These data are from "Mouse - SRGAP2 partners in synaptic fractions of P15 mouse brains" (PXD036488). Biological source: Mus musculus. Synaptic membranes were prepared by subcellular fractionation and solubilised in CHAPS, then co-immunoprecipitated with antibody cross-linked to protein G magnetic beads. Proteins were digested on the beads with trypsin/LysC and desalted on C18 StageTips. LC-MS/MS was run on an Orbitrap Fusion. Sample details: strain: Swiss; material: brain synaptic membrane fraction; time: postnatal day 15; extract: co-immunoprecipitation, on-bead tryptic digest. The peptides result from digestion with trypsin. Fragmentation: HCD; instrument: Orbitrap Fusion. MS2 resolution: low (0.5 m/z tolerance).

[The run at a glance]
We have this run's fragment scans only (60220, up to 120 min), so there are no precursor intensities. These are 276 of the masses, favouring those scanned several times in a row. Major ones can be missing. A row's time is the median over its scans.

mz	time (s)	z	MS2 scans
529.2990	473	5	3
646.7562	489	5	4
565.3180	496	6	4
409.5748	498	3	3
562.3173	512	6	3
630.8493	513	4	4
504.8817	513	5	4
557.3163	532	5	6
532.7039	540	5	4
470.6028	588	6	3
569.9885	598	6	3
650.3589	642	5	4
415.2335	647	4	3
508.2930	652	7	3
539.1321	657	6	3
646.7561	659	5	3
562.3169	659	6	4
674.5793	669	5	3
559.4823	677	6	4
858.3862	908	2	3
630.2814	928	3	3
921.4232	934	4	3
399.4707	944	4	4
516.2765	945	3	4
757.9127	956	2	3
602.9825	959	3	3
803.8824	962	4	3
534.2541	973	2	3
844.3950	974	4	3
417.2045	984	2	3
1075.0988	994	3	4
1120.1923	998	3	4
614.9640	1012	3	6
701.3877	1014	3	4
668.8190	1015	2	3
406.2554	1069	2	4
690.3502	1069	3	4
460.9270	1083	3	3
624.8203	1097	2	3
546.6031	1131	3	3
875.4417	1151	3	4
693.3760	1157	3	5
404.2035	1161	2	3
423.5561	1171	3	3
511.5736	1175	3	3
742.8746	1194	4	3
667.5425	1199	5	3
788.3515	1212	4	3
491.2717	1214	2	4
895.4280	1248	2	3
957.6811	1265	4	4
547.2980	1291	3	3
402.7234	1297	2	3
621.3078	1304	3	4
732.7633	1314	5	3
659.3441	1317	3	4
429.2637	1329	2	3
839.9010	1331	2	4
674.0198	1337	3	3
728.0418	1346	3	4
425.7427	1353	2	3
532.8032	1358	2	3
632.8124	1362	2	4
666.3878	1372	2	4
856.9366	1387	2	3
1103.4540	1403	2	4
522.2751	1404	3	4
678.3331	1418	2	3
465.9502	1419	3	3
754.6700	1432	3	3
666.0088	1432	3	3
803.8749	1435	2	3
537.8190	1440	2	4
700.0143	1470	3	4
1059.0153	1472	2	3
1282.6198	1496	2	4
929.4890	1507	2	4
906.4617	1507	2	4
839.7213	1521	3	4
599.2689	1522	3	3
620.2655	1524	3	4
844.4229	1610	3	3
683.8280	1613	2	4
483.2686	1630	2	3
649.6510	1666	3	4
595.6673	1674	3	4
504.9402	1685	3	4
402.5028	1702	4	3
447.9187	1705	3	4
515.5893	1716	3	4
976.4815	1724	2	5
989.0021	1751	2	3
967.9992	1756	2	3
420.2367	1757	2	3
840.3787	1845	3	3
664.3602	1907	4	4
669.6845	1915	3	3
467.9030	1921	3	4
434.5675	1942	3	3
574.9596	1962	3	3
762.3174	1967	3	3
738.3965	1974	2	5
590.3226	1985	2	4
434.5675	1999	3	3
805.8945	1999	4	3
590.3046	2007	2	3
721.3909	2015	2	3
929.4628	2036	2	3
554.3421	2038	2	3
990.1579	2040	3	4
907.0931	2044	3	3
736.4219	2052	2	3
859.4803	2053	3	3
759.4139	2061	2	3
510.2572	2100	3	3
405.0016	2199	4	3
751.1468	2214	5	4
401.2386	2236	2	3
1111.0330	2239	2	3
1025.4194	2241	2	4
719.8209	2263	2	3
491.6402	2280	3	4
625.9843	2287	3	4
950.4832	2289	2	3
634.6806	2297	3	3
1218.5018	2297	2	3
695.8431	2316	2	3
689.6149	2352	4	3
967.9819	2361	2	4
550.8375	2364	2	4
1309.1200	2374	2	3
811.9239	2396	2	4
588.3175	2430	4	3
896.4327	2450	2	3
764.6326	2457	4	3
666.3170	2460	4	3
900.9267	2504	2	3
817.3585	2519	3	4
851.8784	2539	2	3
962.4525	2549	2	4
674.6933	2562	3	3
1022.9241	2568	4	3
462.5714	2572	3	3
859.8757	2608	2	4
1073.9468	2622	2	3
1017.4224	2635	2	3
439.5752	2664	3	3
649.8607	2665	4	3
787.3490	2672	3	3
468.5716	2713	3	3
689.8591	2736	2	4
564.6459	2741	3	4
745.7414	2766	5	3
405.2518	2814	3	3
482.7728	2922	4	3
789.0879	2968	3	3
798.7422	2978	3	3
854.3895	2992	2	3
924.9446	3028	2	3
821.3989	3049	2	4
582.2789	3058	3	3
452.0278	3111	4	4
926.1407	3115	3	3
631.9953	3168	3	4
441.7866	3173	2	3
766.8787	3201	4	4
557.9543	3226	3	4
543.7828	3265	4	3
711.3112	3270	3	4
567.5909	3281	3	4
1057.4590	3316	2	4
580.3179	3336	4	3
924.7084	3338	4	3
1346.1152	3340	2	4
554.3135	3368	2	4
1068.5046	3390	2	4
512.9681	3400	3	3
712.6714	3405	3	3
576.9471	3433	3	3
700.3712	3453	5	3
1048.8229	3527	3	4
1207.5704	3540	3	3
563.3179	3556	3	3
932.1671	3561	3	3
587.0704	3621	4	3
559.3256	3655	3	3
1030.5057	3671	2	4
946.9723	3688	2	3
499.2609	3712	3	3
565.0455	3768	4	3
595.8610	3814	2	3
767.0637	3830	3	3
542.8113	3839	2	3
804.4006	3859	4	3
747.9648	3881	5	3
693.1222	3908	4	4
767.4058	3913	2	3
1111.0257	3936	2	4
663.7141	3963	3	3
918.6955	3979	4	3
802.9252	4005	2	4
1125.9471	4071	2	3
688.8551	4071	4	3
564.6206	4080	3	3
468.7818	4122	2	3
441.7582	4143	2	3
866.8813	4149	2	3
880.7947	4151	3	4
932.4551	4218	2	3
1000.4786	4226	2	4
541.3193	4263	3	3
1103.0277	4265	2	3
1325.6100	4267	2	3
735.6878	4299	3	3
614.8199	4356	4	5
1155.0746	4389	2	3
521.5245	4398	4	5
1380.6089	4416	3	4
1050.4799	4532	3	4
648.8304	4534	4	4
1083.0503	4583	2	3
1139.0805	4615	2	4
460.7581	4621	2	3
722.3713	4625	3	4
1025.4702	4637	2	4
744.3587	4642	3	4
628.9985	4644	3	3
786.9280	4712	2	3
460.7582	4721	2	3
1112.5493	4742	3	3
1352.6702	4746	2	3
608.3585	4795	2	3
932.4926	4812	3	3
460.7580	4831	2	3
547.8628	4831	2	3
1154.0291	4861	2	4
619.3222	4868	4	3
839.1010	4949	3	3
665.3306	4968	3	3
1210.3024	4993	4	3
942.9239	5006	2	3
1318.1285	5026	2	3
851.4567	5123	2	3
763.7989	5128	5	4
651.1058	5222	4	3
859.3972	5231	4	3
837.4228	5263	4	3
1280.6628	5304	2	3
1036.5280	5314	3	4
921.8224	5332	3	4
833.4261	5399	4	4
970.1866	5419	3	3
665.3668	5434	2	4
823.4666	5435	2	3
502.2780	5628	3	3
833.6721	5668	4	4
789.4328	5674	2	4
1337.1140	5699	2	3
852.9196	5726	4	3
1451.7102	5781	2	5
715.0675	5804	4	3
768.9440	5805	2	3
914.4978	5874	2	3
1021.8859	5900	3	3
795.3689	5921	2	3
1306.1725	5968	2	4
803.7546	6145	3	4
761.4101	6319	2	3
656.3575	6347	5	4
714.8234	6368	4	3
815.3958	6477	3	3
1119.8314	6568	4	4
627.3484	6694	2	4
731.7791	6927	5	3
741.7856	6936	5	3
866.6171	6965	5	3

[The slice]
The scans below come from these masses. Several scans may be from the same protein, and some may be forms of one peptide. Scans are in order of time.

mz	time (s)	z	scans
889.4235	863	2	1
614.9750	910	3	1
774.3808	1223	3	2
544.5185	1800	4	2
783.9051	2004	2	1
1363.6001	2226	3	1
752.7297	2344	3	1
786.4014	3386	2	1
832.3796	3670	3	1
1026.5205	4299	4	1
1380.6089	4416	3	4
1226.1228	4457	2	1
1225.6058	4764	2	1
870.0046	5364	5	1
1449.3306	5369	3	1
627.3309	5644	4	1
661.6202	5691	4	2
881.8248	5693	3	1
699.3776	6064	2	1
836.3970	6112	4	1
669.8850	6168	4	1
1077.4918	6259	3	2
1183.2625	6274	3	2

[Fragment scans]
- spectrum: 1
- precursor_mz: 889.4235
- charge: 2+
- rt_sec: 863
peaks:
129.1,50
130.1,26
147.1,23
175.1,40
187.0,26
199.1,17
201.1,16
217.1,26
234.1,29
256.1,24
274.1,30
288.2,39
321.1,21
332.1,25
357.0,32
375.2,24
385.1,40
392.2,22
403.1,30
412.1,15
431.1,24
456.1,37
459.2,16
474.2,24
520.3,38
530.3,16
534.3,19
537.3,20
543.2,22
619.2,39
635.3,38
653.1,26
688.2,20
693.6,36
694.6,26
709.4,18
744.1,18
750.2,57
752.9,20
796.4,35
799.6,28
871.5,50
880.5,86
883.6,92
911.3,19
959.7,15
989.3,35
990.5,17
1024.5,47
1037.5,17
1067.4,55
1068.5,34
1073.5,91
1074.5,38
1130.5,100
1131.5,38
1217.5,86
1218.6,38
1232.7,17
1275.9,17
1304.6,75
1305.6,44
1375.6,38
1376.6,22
Hits:
  ADSEASSGPLLDDKASSK (99%)
Source protein: SLIT-ROBO Rho GTPase-activating protein 3 (Srgap3, Q812A2)
What each peak is: 1130.5 [y11] | 1073.5 [y10] | 1217.5 [y12] | 880.5 [precursor-H2O++] | 1304.6 [y13] | 750.2 [y7] | 129.1 [y1-H2O] | 1305.6 [y13 isotope] | 385.1 [b4-H2O] | 635.3 [y6] | 1131.5 [y11 isotope] | 1218.6 [y12 isotope] | 1375.6 [y14] | 520.3 [y5] | 1074.5 [y10 isotope] | 456.1 [b5-H2O] | 796.4 [y16++] | 274.1 [b3] | 403.1 [b4] | 234.1 [y2] | 217.1 [y2-NH3] | 653.1 [y13++] | 187.0 [b2] | 256.1 [b3-H2O] | 474.2 [b5] | 375.2 [y4-NH3 or a4] | 147.1 [y1] | 543.2 [b6-H2O] | 1376.6 [y14 isotope] | 392.2 [y4] | 321.1 [y3] | 752.9 [y15++] | 688.2 [y14++] | 537.3 [y10++]

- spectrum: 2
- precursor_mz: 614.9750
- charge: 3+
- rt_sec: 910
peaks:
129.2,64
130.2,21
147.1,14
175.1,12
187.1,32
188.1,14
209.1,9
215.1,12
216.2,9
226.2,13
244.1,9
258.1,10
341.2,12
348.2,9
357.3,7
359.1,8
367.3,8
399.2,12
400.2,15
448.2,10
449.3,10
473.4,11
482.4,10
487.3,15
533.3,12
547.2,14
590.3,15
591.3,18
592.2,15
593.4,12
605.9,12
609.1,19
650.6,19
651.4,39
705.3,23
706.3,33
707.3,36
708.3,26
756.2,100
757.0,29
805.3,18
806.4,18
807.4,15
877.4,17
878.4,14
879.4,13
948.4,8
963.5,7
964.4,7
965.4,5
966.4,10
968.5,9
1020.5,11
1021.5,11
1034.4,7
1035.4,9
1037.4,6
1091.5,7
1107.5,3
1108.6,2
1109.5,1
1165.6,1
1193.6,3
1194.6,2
Hits:
  RMATFGSAGSINYPDKK (99%)
Source protein: SLIT-ROBO Rho GTPase-activating protein 3 (Srgap3, Q812A2)
What each peak is: 129.2 [a1 or y1-H2O] | 609.1 [precursor-H2O+++] | 877.4 [y7] | 590.3 [y11++ or b5-NH3] | 487.3 [y4] | 147.1 [y1] | 547.2 [y10++] | 341.2 [b3-H2O or y9+++] | 258.1 [y2-NH3] | 966.4 [b10] | 244.1 [y4++] | 948.4 [b10-H2O] | 359.1 [b3] | 964.4 [y8] | 965.4 [y8 isotope] | 1193.6 [b12] | 1194.6 [b12 isotope]

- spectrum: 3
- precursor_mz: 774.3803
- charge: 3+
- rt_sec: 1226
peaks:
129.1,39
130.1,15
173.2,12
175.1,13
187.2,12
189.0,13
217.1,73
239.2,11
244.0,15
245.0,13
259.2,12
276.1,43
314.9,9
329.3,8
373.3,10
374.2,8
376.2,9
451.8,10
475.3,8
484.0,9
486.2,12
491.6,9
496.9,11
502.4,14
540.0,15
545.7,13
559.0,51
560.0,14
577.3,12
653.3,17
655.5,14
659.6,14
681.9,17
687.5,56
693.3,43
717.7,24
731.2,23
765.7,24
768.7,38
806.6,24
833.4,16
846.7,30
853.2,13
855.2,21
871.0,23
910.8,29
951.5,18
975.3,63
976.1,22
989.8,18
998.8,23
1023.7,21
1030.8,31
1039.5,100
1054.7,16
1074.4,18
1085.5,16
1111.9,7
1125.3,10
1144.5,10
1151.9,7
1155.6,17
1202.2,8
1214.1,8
Hits:
  MIQEEKESTELRAEEIETR (99%)
Source protein: Liprin-alpha 4 (Ppfia4, B8QI36)
What each peak is: 1039.5 [y17++] | 217.1 [a2] | 975.3 [y16++ or b8] | 559.0 [y9++] | 693.3 [y17+++] | 276.1 [y2] | 768.7 [precursor-H2O+++] | 910.8 [y15++] | 717.7 [y12++] | 1023.7 [b17++] | 1074.4 [b18++] | 502.4 [b4 or y8++] | 175.1 [y1] | 259.2 [y2-NH3] | 373.3 [b3]

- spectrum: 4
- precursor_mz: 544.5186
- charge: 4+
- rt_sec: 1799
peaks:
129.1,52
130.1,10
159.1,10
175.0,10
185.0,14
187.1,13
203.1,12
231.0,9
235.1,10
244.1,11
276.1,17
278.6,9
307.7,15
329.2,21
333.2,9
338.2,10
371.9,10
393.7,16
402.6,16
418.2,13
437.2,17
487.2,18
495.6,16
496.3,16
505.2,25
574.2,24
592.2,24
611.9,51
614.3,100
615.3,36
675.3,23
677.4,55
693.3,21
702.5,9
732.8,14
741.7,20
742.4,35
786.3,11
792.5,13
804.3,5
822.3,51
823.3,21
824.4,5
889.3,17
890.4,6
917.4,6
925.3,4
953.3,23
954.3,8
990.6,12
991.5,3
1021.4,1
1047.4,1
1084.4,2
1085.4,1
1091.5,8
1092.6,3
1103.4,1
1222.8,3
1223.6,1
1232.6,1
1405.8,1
Hits:
  RSSSSSTEMMTTFKPALSAR (99%)
Source protein: SLIT-ROBO Rho GTPase-activating protein 3 (Srgap3, Q812A2)
What each peak is: 614.3 [y6] | 677.4 [y12++] | 129.1 [a1] | 822.3 [b8] | 611.9 [y11++] | 615.3 [y6 isotope] | 742.4 [y7] | 505.2 [b5] | 592.2 [b6] | 574.2 [b6-H2O] | 675.3 [b7-H2O] | 953.3 [b9] | 693.3 [b7] | 823.3 [b8 isotope] | 741.7 [y13++] | 487.2 [b5-H2O] | 889.3 [y8] | 307.7 [y6++] | 732.8 [y13-H2O++] | 418.2 [b4] | 792.5 [y14++] | 990.6 [y9] | 244.1 [b2] | 175.0 [y1] | 371.9 [y7++] | 333.2 [y3] | 954.3 [b9 isotope] | 1091.5 [y10] | 890.4 [y8 isotope] | 804.3 [b8-H2O] | 925.3 [a9] | 991.5 [y9 isotope] | 1092.6 [y10 isotope] | 1084.4 [b10] | 1085.4 [b10 isotope]

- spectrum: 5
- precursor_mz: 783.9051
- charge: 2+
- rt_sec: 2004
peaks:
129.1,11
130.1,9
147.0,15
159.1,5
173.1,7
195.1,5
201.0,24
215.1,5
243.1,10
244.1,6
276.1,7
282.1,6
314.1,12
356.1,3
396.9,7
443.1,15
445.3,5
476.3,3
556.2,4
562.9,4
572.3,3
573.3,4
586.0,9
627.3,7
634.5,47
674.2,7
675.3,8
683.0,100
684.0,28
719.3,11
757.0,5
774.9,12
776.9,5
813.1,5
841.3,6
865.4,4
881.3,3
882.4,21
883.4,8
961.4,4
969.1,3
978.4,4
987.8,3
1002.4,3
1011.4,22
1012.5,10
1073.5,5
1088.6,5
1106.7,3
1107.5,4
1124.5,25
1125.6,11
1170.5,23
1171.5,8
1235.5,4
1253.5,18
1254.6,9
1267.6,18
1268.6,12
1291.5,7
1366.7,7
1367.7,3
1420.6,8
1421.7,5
Hits:
  AEIELEYSRSLEK (99%)
Source protein: SLIT-ROBO Rho GTPase-activating protein 3 (Srgap3, Q812A2)
What each peak is: 1124.5 [y9] | 201.0 [b2] | 1011.4 [y8] | 882.4 [y7] | 1253.5 [y10] | 147.0 [y1] | 443.1 [b4] | 774.9 [precursor-H2O++] | 314.1 [b3] | 129.1 [y1-H2O] | 1125.6 [y9 isotope] | 719.3 [y6] | 1012.5 [y8 isotope] | 1254.6 [y10 isotope] | 883.4 [y7 isotope] | 1420.6 [b12] | 276.1 [y2] | 627.3 [y10++] | 173.1 [a2] | 1366.7 [y11] | 1291.5 [b11] | 1421.7 [b12 isotope] | 1073.5 [b9-H2O] | 562.9 [y9++] | 556.2 [b5] | 865.4 [y7-NH3] | 1107.5 [y9-NH3] | 1235.5 [y10-H2O] | 476.3 [y4] | 1367.7 [y11 isotope] | 1106.7 [y9-H2O]

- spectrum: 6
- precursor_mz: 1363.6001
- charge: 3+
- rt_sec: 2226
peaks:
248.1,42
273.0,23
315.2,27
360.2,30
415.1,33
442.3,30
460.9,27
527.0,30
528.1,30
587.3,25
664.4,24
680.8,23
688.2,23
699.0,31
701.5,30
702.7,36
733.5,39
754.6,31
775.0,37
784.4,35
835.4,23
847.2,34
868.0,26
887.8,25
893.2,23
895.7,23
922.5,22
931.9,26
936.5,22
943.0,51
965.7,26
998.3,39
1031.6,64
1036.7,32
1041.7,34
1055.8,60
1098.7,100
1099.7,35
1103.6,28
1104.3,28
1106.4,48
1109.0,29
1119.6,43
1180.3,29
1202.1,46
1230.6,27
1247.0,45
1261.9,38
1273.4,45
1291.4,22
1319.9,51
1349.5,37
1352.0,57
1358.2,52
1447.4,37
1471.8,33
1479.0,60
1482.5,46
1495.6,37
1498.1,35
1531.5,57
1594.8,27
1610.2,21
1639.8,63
Hits: unidentified

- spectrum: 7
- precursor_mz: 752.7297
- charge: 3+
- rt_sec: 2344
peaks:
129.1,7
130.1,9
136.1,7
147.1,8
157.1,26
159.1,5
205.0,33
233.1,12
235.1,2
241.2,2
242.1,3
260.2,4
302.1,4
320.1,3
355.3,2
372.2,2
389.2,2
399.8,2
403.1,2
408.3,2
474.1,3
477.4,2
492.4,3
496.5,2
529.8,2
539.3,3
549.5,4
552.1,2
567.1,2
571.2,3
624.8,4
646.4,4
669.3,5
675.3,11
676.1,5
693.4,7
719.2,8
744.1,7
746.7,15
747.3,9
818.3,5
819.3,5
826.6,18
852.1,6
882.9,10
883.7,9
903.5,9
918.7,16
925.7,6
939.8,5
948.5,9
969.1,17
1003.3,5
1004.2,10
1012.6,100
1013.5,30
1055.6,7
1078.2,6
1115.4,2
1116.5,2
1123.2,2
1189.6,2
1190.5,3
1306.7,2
Hits:
  TMSTALHELRELERQNTVK (99%)
Source protein: SLIT-ROBO Rho GTPase-activating protein 3 (Srgap3, Q812A2)
What each peak is: 1012.6 [y17++] | 205.0 [a2] | 826.6 [y13++] | 969.1 [y16++] | 918.7 [y15++] | 233.1 [b2] | 675.3 [y17+++] | 882.9 [y14++] | 130.1 [y1-NH3] | 147.1 [y1] | 719.2 [y18+++] | 693.4 [y11++] | 1055.6 [b18++] | 129.1 [y1-H2O] | 1078.2 [y18++] | 302.1 [b3-H2O] | 320.1 [b3] | 474.1 [b5-H2O] | 492.4 [b5] | 403.1 [b4-H2O]

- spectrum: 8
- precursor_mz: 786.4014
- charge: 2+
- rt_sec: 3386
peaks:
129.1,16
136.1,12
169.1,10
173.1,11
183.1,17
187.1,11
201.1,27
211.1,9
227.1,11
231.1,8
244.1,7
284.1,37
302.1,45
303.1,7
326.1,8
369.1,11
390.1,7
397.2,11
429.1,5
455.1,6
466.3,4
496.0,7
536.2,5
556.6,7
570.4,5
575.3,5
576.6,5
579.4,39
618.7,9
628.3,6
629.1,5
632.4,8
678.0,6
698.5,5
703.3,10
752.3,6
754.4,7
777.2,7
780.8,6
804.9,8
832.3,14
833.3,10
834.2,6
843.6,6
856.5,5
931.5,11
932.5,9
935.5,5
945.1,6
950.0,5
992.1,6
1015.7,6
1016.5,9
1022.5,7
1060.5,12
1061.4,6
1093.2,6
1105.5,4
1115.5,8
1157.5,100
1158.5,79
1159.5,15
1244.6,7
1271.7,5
Hits:
  AETLPEVEAELSQR (99%)
Source protein: Liprin-alpha 4 (Ppfia4, B8QI36)
What each peak is: 1157.5 [y10] | 1158.5 [y10 isotope] | 302.1 [b3] | 579.4 [y10++] | 284.1 [b3-H2O] | 201.1 [b2] | 183.1 [b2-H2O] | 832.3 [y7] | 1060.5 [y9] | 397.2 [b4-H2O] | 173.1 [a2] | 931.5 [y8] | 703.3 [y6] | 833.3 [y7 isotope] | 632.4 [y5] | 390.1 [y3] | 303.1 [y2] | 1061.4 [y9 isotope] | 466.3 [y8++]

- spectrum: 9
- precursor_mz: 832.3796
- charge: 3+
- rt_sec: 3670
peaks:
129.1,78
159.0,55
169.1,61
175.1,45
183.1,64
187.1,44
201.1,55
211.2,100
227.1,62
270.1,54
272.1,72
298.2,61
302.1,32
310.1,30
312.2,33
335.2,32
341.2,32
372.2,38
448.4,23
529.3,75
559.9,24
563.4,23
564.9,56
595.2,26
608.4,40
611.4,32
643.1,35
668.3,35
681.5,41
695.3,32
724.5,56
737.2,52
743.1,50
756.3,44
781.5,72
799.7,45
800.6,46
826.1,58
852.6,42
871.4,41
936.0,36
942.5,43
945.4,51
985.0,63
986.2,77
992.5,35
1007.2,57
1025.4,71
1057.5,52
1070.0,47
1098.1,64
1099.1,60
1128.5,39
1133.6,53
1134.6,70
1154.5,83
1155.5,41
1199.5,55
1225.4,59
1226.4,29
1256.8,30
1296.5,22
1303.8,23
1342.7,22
Hits:
  LREEEVDADAAAAEEDGEFLGMK (99%)
Source protein: Protein YIPF3 (Yipf3, Q497F8)
What each peak is: 1154.5 [y10] | 129.1 [y1-H2O] | 529.3 [b9++] | 781.5 [y7] | 1025.4 [y9] | 1225.4 [y11] | 564.9 [b10++] | 724.5 [y6] | 1199.5 [b11] | 270.1 [b2] | 1057.5 [b9] | 800.6 [b15++] | 756.3 [b6] | 942.5 [b8] | 871.4 [b7] | 1155.5 [y10 isotope] | 1128.5 [b10] | 335.2 [y3] | 1226.4 [y11 isotope] | 595.2 [y5] | 448.4 [y4] | 1296.5 [y12]

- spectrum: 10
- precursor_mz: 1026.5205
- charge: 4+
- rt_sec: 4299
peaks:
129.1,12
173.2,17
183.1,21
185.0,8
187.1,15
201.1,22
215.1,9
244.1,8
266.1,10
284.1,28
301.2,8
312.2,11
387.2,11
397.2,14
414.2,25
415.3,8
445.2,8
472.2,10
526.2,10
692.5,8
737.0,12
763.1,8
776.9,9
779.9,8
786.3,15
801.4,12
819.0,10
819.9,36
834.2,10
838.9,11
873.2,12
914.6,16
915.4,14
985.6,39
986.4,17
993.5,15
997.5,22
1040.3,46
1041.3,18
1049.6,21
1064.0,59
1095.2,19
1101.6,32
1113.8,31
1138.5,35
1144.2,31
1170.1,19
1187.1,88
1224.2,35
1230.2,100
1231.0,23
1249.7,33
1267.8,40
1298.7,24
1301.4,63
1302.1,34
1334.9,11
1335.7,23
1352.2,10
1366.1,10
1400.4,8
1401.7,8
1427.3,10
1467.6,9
Hits:
  VTTLEEQLAGAHQQVSALQQGAGIRDGVAEEEGTVDLGPK at M+1 (25%)
  VTTLEEQLAGAHQQ(+0.98)VSALQQGAGIRDGVAEEEGTVDLGPK (15%)
  VTTLEEQLAGAHQ(+0.98)QVSALQQGAGIRDGVAEEEGTVDLGPK (15%)
  VTTLEEQ(+0.98)LAGAHQQVSALQQGAGIRDGVAEEEGTVDLGPK (10%)
  none of these (35%)
Source protein: Liprin-alpha 4 (Ppfia4, B8QI36), if the peptide is right
What each peak is, taking the likeliest candidate: 1230.2 [y36+++] | 1187.1 [y35+++] | 1301.4 [y38+++] | 1040.3 [y31+++] | 1267.8 [y37+++] | 985.6 [b9 or y20++] | 1101.6 [y33+++] | 1113.8 [y22++ or b11] | 1144.2 [y34+++] | 284.1 [b3-H2O or y3-NH3] | 414.2 [y4] | 1298.7 [y26++] | 201.1 [b2] | 997.5 [y29+++] | 183.1 [b2-H2O] | 1049.6 [y21++] | 1170.1 [y23++] | 173.2 [a2] | 914.6 [b8] | 786.3 [y8] | 397.2 [b4-H2O or y4-NH3] | 801.4 [b7] | 129.1 [y1-H2O] | 526.2 [b5-H2O] | 244.1 [y2] | 301.2 [y3]

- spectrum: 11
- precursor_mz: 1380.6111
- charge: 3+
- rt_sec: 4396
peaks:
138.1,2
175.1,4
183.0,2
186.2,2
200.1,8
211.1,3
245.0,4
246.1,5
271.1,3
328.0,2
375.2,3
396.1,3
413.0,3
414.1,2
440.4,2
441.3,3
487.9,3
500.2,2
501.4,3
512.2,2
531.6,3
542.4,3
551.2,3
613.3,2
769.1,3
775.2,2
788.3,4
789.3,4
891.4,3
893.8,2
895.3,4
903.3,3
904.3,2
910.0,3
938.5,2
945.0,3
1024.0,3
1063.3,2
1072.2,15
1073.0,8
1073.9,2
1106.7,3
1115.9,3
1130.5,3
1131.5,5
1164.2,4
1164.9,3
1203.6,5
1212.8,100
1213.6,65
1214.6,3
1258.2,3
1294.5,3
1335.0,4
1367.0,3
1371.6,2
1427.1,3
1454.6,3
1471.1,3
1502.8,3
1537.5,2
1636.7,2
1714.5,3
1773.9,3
Hits:
  AQAGLTATDENEDDLGLPPSPGDSSYYQDQVDEFHEAR at M+2 (85%)
  AQAGLTATDEN(+0.98)EDDLGLPPSPGDSSYYQDQVDEFHEAR at M+1 (10%)
A deamidated peptide is hard to tell from a heavier isotope of the unmodified one.
Source protein: Something about silencing protein 10 (Utp3, Q9JI13)
What each peak is, taking the likeliest candidate: 1212.8 [y21++] | 1072.2 [y18++] | 200.1 [b2] | 246.1 [y2] | 175.1 [y1] | 1164.2 [y20++] | 788.3 [y6] | 375.2 [y3] | 903.3 [y7] | 1130.5 [y9] | 271.1 [b3] | 542.4 [b6] | 441.3 [b5] | 512.2 [y4] | 893.8 [y14++] | 183.0 [b2-NH3] | 904.3 [y7 isotope] | 613.3 [b7]

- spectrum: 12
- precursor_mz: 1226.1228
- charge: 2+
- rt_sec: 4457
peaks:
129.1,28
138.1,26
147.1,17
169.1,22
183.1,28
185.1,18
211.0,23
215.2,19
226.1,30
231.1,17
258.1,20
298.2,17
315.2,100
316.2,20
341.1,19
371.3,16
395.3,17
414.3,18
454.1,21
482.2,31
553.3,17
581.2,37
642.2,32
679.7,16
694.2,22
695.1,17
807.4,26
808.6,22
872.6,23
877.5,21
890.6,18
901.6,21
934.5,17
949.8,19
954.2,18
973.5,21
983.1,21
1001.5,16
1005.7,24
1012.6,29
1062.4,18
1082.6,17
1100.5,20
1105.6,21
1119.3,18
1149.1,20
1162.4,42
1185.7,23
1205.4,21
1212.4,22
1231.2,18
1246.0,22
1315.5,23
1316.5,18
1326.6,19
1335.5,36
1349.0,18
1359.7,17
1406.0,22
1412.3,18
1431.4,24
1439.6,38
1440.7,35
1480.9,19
Hits:
  DATGHVLLTDSELSLQEPMVPAK (99%)
Source protein: Liprin-alpha 4 (Ppfia4, B8QI36)
What each peak is: 315.2 [y3] | 1439.6 [b14] | 581.2 [b6] | 1440.7 [b14 isotope] | 642.2 [y6] | 482.2 [b5] | 1012.6 [y9] | 129.1 [y1-H2O] | 807.4 [b8] | 694.2 [b7] | 169.1 [b2-H2O] | 454.1 [a5] | 414.3 [y4] | 553.3 [a6] | 147.1 [y1] | 298.2 [y3-NH3]

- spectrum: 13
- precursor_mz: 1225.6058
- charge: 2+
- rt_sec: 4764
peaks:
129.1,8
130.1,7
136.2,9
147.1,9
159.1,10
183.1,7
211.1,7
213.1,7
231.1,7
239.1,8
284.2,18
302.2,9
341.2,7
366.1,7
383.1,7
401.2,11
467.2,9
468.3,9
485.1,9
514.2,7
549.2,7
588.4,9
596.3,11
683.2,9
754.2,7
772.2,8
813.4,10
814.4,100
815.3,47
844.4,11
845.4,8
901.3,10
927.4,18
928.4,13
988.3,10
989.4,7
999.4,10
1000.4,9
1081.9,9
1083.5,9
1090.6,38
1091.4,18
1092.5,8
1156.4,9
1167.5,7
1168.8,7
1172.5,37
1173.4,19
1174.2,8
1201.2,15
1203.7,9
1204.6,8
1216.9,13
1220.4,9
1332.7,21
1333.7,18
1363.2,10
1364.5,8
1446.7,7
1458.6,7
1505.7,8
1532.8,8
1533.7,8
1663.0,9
Hits:
  QNSATESAESIEIYIPEAQTRL (90%)
Source protein: Disks large-associated protein 1 (Dlgap1, Q9D415)
What each peak is: 814.4 [y7] | 815.3 [y7 isotope] | 1090.6 [y9] | 1332.7 [y11] | 1333.7 [y11 isotope] | 927.4 [y8] | 1091.4 [y9 isotope] | 1216.9 [precursor-H2O++] | 928.4 [y8 isotope] | 401.2 [b4] | 901.3 [b9-NH3] | 988.3 [b10-NH3] | 588.4 [y5] | 302.2 [a3] | 485.1 [b5-NH3] | 1203.7 [y10] | 136.2 [imm(Y)] | 1533.7 [y13 isotope] | 772.2 [b8-NH3] | 1204.6 [y10 isotope] | 1505.7 [b14-H2O] | 1532.8 [y13] | 989.4 [b10-NH3 isotope] | 383.1 [b4-H2O]

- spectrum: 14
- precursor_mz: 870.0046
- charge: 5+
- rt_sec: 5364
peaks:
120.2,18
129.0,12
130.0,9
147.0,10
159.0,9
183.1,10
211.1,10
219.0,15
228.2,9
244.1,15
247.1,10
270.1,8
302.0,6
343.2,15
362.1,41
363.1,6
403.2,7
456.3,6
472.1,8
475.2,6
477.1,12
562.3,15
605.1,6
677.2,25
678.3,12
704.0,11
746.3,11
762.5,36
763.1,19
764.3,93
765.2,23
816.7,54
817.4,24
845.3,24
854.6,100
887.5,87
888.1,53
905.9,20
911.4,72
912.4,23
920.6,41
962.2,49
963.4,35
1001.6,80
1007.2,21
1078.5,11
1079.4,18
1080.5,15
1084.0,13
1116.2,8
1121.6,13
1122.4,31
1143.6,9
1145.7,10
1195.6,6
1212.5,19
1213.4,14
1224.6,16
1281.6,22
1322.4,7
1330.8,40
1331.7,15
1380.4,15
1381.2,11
Hits:
  ASEDWWEGRHN(+0.98)GVDGLIPHQYIVVQDMDDAFSDSLSQK (70%)
  ASEDWWEGRHNGVDGLIPHQYIVVQDMDDAFSDSLSQK at M+1 (20%)
  none of these (10%)
A deamidated peptide is hard to tell from a heavier isotope of the unmodified one.
Source protein: SLIT-ROBO Rho GTPase-activating protein 3 (Srgap3, Q812A2)
What each peak is, taking the likeliest candidate: 854.6 [b22+++] | 764.3 [y7] | 911.4 [y8] | 962.2 [b17++] | 920.6 [b24+++] | 362.1 [y3] | 1330.8 [b23++] | 1122.4 [b29+++] | 677.2 [y6] | 912.4 [y8 isotope] | 765.2 [y7 isotope] | 1281.6 [b22++] | 905.9 [b16++] | 1212.5 [y11] | 1079.4 [b19++ or y10-H2O] | 562.3 [y5] | 1213.4 [y11 isotope] | 1084.0 [b28+++] | 678.3 [y6 isotope] | 129.0 [y1-H2O] | 746.3 [y7-H2O] | 147.0 [y1] | 1143.6 [b20++] | 270.1 [b3-H2O] | 403.2 [b4] | 363.1 [y3 isotope] | 475.2 [y4] | 1195.6 [y11-NH3] | 456.3 [y8++]

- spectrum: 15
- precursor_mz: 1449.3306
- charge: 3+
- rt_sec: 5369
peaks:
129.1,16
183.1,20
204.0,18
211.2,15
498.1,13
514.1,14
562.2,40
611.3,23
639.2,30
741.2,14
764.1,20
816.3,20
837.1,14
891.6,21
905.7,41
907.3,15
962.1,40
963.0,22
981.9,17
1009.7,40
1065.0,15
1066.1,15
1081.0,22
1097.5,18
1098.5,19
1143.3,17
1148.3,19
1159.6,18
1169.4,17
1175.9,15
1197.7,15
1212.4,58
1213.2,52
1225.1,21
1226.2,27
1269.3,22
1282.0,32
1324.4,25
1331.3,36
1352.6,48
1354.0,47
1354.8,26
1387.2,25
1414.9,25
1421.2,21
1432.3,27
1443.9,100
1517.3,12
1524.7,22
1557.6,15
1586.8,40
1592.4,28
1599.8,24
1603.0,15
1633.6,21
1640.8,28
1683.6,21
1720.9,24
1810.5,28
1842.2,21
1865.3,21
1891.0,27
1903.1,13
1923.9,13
Hits:
  ASEDWWEGRHN(+0.98)GVDGLIPHQYIVVQDMDDAFSDSLSQK (70%)
  none of these (30%)
Source protein: SLIT-ROBO Rho GTPase-activating protein 3 (Srgap3, Q812A2), if the peptide is right
What each peak is: 1212.4 [y11] | 1213.2 [y11 isotope] | 1354.0 [y24++] | 905.7 [b16++] | 562.2 [y5] | 962.1 [b17++] | 1586.8 [y14] | 1331.3 [b23++] | 1282.0 [b22++] | 1640.8 [b14] | 1810.5 [b16] | 1225.1 [b21++] | 764.1 [y7] | 1148.3 [y31+++] | 1097.5 [y10] | 1143.3 [b20++] | 1923.9 [b17]

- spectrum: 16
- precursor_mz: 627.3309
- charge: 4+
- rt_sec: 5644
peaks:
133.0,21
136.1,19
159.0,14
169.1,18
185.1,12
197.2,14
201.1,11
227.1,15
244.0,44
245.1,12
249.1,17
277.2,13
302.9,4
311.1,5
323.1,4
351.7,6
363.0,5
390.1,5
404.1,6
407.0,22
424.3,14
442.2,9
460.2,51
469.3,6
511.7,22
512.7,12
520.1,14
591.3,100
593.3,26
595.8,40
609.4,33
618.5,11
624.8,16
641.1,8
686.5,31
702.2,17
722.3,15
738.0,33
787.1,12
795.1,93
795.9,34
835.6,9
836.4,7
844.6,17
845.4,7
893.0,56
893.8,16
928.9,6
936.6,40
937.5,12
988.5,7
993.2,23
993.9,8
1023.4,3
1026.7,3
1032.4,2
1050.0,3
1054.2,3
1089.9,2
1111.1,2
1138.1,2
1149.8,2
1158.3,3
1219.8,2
Hits:
  DQYLLSPVNCWYLVLHQTRR at M+2 (99%)
Source protein: SLIT-ROBO Rho GTPase-activating protein 3 (Srgap3, Q812A2)
What each peak is: 795.1 [y12++] | 893.0 [y14++] | 244.0 [b2] | 936.6 [y15++] | 595.8 [y14+++] | 738.0 [y11++] | 686.5 [y10++] | 593.3 [y9++] | 993.2 [y16++] | 407.0 [b3] | 136.1 [imm(Y)] | 844.6 [y13++] | 624.8 [y15+++] | 227.1 [b2-NH3] | 159.0 [imm(W)] | 520.1 [b4] | 835.6 [y13-H2O++] | 390.1 [b3-NH3]

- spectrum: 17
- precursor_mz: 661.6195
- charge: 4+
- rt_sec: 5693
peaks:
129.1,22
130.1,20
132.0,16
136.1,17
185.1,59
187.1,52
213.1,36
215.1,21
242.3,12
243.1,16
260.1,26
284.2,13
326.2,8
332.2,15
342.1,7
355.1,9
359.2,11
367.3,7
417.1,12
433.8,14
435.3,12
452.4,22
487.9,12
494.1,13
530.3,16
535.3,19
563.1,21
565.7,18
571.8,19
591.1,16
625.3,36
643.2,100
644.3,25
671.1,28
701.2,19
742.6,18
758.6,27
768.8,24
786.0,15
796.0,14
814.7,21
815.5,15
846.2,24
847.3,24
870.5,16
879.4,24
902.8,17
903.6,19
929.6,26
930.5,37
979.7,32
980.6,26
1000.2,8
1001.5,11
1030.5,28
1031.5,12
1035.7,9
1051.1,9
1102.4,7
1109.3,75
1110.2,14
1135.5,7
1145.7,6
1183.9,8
Hits:
  LVTLSATVTELEEDLGTARRDLIK (99%)
Source protein: Liprin-alpha 4 (Ppfia4, B8QI36)
What each peak is: 1109.3 [y20++] | 185.1 [a2] | 187.1 [y3++] | 930.5 [y16++] | 213.1 [b2] | 979.7 [y17++] | 1030.5 [y18++] | 758.6 [y13++] | 260.1 [y2] | 879.4 [y15++] | 129.1 [y1-H2O] | 571.8 [y10++] | 243.1 [y2-NH3] | 355.1 [y3-H2O] | 1183.9 [b22-H2O++]

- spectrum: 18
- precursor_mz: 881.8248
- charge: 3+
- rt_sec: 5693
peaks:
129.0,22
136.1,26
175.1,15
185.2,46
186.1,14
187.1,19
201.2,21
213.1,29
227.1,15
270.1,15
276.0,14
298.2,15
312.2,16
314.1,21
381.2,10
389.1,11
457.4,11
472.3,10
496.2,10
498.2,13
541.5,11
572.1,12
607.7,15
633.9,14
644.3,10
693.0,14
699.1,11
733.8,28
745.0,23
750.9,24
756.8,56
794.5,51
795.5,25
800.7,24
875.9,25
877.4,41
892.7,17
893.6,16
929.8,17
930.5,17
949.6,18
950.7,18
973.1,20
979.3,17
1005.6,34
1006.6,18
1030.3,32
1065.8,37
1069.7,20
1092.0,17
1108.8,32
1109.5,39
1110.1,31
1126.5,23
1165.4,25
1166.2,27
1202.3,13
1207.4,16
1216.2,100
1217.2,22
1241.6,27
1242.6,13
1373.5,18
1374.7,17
Same neutral mass as scan 17, at another charge and at about the same time. Shared peaks include that scan's b2, y3++, y10++, y18++ and y20++.
Hits:
  LVTLSATVTELEEDLGTARRDLIK (90%)
Source protein: Liprin-alpha 4 (Ppfia4, B8QI36)
What each peak is: 1216.2 [y22++] | 185.2 [a2] | 1109.5 [y20++] | 1065.8 [y19++] | 1030.3 [y18++] | 213.1 [b2] | 875.9 [precursor-H2O+++] | 800.7 [y6] | 129.0 [y1-H2O] | 314.1 [b3] | 1069.7 [b20-H2O++] | 187.1 [y3++] | 572.1 [y10++] | 644.3 [y5] | 496.2 [b5-H2O]

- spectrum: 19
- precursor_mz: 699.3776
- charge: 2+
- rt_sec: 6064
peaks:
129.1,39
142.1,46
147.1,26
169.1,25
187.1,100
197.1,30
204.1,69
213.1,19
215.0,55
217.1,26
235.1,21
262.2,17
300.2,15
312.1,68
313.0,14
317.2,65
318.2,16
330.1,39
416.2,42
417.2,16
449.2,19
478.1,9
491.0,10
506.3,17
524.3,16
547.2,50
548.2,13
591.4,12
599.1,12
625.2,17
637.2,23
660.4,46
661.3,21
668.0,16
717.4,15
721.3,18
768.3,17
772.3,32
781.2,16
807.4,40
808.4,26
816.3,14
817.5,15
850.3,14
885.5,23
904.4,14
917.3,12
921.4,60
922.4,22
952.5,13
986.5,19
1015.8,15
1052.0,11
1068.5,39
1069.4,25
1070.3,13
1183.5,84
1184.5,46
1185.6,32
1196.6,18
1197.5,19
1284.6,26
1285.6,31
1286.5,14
Hits:
  LTDFNFLMVLGK (99%)
Source protein: Protein kinase C beta type (Prkcb, P68404) (or a close relative)
What each peak is: 187.1 [a2] | 1183.5 [y10] | 204.1 [y2] | 312.1 [b3-H2O] | 317.2 [y3] | 921.4 [y8] | 215.0 [b2] | 547.2 [y5] | 1184.5 [y10 isotope] | 660.4 [y6] | 416.2 [y4] | 807.4 [y7] | 129.1 [y1-H2O] | 330.1 [b3] | 1068.5 [y9] | 197.1 [b2-H2O] | 1284.6 [y11] | 147.1 [y1] | 808.4 [y7 isotope] | 1069.4 [y9 isotope] | 922.4 [y8 isotope] | 661.3 [y6 isotope] | 449.2 [a4] | 721.3 [b6-NH3] | 417.2 [y4 isotope] | 300.2 [y3-NH3] | 548.2 [y5 isotope]

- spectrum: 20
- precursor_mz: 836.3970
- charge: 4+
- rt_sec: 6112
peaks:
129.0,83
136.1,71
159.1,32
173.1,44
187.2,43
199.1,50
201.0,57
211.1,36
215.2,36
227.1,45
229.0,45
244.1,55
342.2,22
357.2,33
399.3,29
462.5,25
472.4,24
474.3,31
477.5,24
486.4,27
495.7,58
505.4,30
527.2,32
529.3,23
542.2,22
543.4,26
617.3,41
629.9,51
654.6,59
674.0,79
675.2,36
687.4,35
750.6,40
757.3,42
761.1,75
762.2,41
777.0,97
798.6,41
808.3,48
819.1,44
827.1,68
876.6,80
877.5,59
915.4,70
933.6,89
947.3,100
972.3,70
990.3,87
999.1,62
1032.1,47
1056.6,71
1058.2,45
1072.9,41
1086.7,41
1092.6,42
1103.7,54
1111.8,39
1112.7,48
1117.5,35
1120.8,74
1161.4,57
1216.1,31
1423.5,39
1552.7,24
Hits:
  KTLDATMQTLQDMLTVEDFDVSDAFQHSR (99%)
Source protein: SLIT-ROBO Rho GTPase-activating protein 3 (Srgap3, Q812A2)
What each peak is: 947.3 [y8] | 933.6 [y16++] | 990.3 [b9] | 876.6 [y15++] | 674.0 [y5 or b12++] | 761.1 [b7] | 1120.8 [y19++] | 1056.6 [y18++] | 999.1 [y17++] | 495.7 [b9++] | 1161.4 [y10] | 762.2 [b7 isotope] | 1423.5 [y12] | 527.2 [y4] | 474.3 [y8++] | 399.3 [y3] | 543.4 [b10-H2O++] | 1552.7 [y13] | 529.3 [b5]

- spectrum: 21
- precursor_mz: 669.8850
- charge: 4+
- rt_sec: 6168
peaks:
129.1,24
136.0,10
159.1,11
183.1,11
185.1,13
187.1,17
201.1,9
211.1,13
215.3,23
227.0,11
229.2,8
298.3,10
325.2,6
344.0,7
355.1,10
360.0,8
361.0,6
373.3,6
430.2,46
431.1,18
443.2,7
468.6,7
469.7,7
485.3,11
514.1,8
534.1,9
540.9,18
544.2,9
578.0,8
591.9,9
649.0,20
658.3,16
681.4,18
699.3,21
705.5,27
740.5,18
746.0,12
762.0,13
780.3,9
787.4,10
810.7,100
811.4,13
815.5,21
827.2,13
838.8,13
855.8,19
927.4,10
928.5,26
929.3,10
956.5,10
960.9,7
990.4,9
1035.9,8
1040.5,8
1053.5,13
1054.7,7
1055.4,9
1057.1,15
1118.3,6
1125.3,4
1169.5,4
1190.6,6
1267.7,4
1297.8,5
Hits:
  LTEVKDELEPLLQLVEKGVIPTGR (99%)
Source protein: Something about silencing protein 10 (Utp3, Q9JI13)
What each peak is: 810.7 [y15++] | 430.2 [y4] | 705.5 [y13++] | 928.5 [b8] | 815.5 [b7] | 699.3 [y7] | 649.0 [y12++] | 540.9 [y15+++] | 681.4 [y7-H2O] | 431.1 [y4 isotope] | 187.1 [a2] | 762.0 [y14++] | 827.2 [y8] | 1053.5 [y19++] | 811.4 [b14++] | 929.3 [b8 isotope] | 956.5 [y9] | 1055.4 [y10] | 1040.5 [b9-NH3] | 344.0 [b3] | 443.2 [b4] | 1267.7 [b11]

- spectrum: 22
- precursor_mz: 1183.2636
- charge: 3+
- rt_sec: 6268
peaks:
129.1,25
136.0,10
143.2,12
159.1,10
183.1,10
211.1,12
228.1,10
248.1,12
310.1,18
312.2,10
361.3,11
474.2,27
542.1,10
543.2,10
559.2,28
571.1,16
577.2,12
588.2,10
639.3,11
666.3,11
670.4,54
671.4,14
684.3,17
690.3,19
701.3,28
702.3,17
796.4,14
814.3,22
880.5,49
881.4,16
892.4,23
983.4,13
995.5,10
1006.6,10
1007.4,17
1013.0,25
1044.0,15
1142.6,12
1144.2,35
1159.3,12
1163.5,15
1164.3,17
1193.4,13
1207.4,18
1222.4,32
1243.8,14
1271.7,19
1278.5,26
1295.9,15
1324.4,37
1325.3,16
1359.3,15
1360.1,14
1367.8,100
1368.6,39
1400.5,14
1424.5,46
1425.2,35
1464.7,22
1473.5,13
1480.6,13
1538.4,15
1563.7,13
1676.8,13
Hits:
  AAEDSNLISGFGVAEGSEKVAEDEFDPIPVLITK (99%)
Source protein: AP2-associated protein kinase 1 (Aak1, Q3UHJ0)
What each peak is: 1367.8 [y26++] | 670.4 [y6] | 880.5 [y8] | 1424.5 [y27++] | 1324.4 [y25++] | 1144.2 [y21++] | 1222.4 [y23++] | 701.3 [b7] | 474.2 [b5] | 129.1 [y1-H2O] | 814.3 [b8] | 1271.7 [y11] | 684.3 [b7-NH3] | 881.4 [y8 isotope] | 571.1 [b6-NH3] | 1295.9 [y24++] | 1044.0 [y19++] | 671.4 [y6 isotope] | 796.4 [b8-H2O or y22+++] | 1193.4 [y22++] | 1480.6 [y28++] | 1142.6 [y10] | 248.1 [y2] | 143.2 [b2] | 361.3 [y3] | 1006.6 [y18-H2O++] | 588.2 [b6] | 995.5 [y9]

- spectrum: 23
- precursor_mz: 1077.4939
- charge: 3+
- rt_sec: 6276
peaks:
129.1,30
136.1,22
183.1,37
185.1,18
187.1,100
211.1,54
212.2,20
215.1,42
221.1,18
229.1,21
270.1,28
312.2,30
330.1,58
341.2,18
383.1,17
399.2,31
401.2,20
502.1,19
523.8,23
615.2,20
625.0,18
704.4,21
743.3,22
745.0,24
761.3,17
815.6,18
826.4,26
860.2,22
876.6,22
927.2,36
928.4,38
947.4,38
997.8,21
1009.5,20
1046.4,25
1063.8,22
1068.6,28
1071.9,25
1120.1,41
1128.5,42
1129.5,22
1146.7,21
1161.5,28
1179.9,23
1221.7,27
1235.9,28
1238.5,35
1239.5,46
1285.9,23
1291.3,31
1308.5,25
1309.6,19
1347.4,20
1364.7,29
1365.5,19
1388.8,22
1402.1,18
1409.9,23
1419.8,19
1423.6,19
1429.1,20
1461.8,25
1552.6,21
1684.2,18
Relative to scan 20, the neutral mass is about 112.10 Da lighter. Shared peaks include scan 20's y3, y8, y10, y12 and y13.
Hits:
  TLDATMQTLQDM(+15.99)LTVEDFDVSDAFQHSR (98%)
Source protein: SLIT-ROBO Rho GTPase-activating protein 3 (Srgap3, Q812A2)
What each peak is: 187.1 [a2] | 330.1 [b3] | 1128.5 [y19++] | 215.1 [b2] | 947.4 [y8] | 399.2 [y3] | 312.2 [b3-H2O] | 1161.5 [y10] | 1235.9 [y21++] | 826.4 [y14++] | 1308.5 [y11] | 1046.4 [y9] | 523.8 [y9++] | 743.3 [b7-H2O] | 1552.6 [y13] | 401.2 [b4] | 615.2 [b6-H2O] | 1423.6 [y12] | 502.1 [b5] | 1309.6 [y11 isotope] | 383.1 [b4-H2O] | 761.3 [b7]

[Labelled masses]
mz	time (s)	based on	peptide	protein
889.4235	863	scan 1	ADSEASSGPLLDDKASSK	Srgap3
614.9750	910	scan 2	RMATFGSAGSINYPDKK	Srgap3
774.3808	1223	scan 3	MIQEEKESTELRAEEIETR	Ppfia4
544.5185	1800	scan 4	RSSSSSTEMMTTFKPALSAR	Srgap3
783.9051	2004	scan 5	AEIELEYSRSLEK	Srgap3
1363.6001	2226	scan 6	not assigned	-
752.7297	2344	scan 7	TMSTALHELRELERQNTVK	Srgap3
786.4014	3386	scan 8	AETLPEVEAELSQR	Ppfia4
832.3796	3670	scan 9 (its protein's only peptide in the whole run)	LREEEVDADAAAAEEDGEFLGMK	Yipf3 (rests on one peptide)
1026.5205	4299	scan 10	VTTLEEQLAGAHQQVSALQQGAGIRDGVAEEEGTVDLGPK at M+1 (only a guess)	Ppfia4, if the peptide is right
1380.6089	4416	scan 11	AQAGLTATDENEDDLGLPPSPGDSSYYQDQVDEFHEAR at M+2	Utp3
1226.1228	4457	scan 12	DATGHVLLTDSELSLQEPMVPAK	Ppfia4
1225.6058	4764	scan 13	QNSATESAESIEIYIPEAQTRL	Dlgap1
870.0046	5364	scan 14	ASEDWWEGRHN(+0.98)GVDGLIPHQYIVVQDMDDAFSDSLSQK (uncertain)	Srgap3
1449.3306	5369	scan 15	ASEDWWEGRHN(+0.98)GVDGLIPHQYIVVQDMDDAFSDSLSQK (uncertain)	Srgap3, if the peptide is right
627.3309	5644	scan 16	DQYLLSPVNCWYLVLHQTRR at M+2	Srgap3
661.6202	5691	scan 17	LVTLSATVTELEEDLGTARRDLIK	Ppfia4
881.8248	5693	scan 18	LVTLSATVTELEEDLGTARRDLIK	Ppfia4
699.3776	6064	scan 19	LTDFNFLMVLGK	Prkcb (or a close relative)
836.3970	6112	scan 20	KTLDATMQTLQDMLTVEDFDVSDAFQHSR	Srgap3
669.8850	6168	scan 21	LTEVKDELEPLLQLVEKGVIPTGR	Utp3
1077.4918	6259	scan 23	TLDATMQTLQDM(+15.99)LTVEDFDVSDAFQHSR	Srgap3
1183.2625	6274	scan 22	AAEDSNLISGFGVAEGSEKVAEDEFDPIPVLITK	Aak1

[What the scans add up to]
- Scans 1, 2, 4, 5, 7, 14, 16, 20 and 23: 9 peptides of SLIT-ROBO Rho GTPase-activating protein 3 (Srgap3, Q812A2). These scans cover residues 57-69, 89-108, 378-406, 777-832, 913-929, 967-985 and 1027-1046 of its 1099 residues. Scan 15 may belong here too.
- Scans 3, 8, 12, 17 and 18: 4 peptides of Liprin-alpha 4 (Ppfia4, B8QI36). These scans cover residues 249-272, 361-374, 590-608 and 776-798 of its 1187 residues. Scan 10 may belong here too.
- Scans 11 and 21: 2 peptides of Something about silencing protein 10 (Utp3, Q9JI13). These scans cover residues 18-55 and 233-256 of its 469 residues.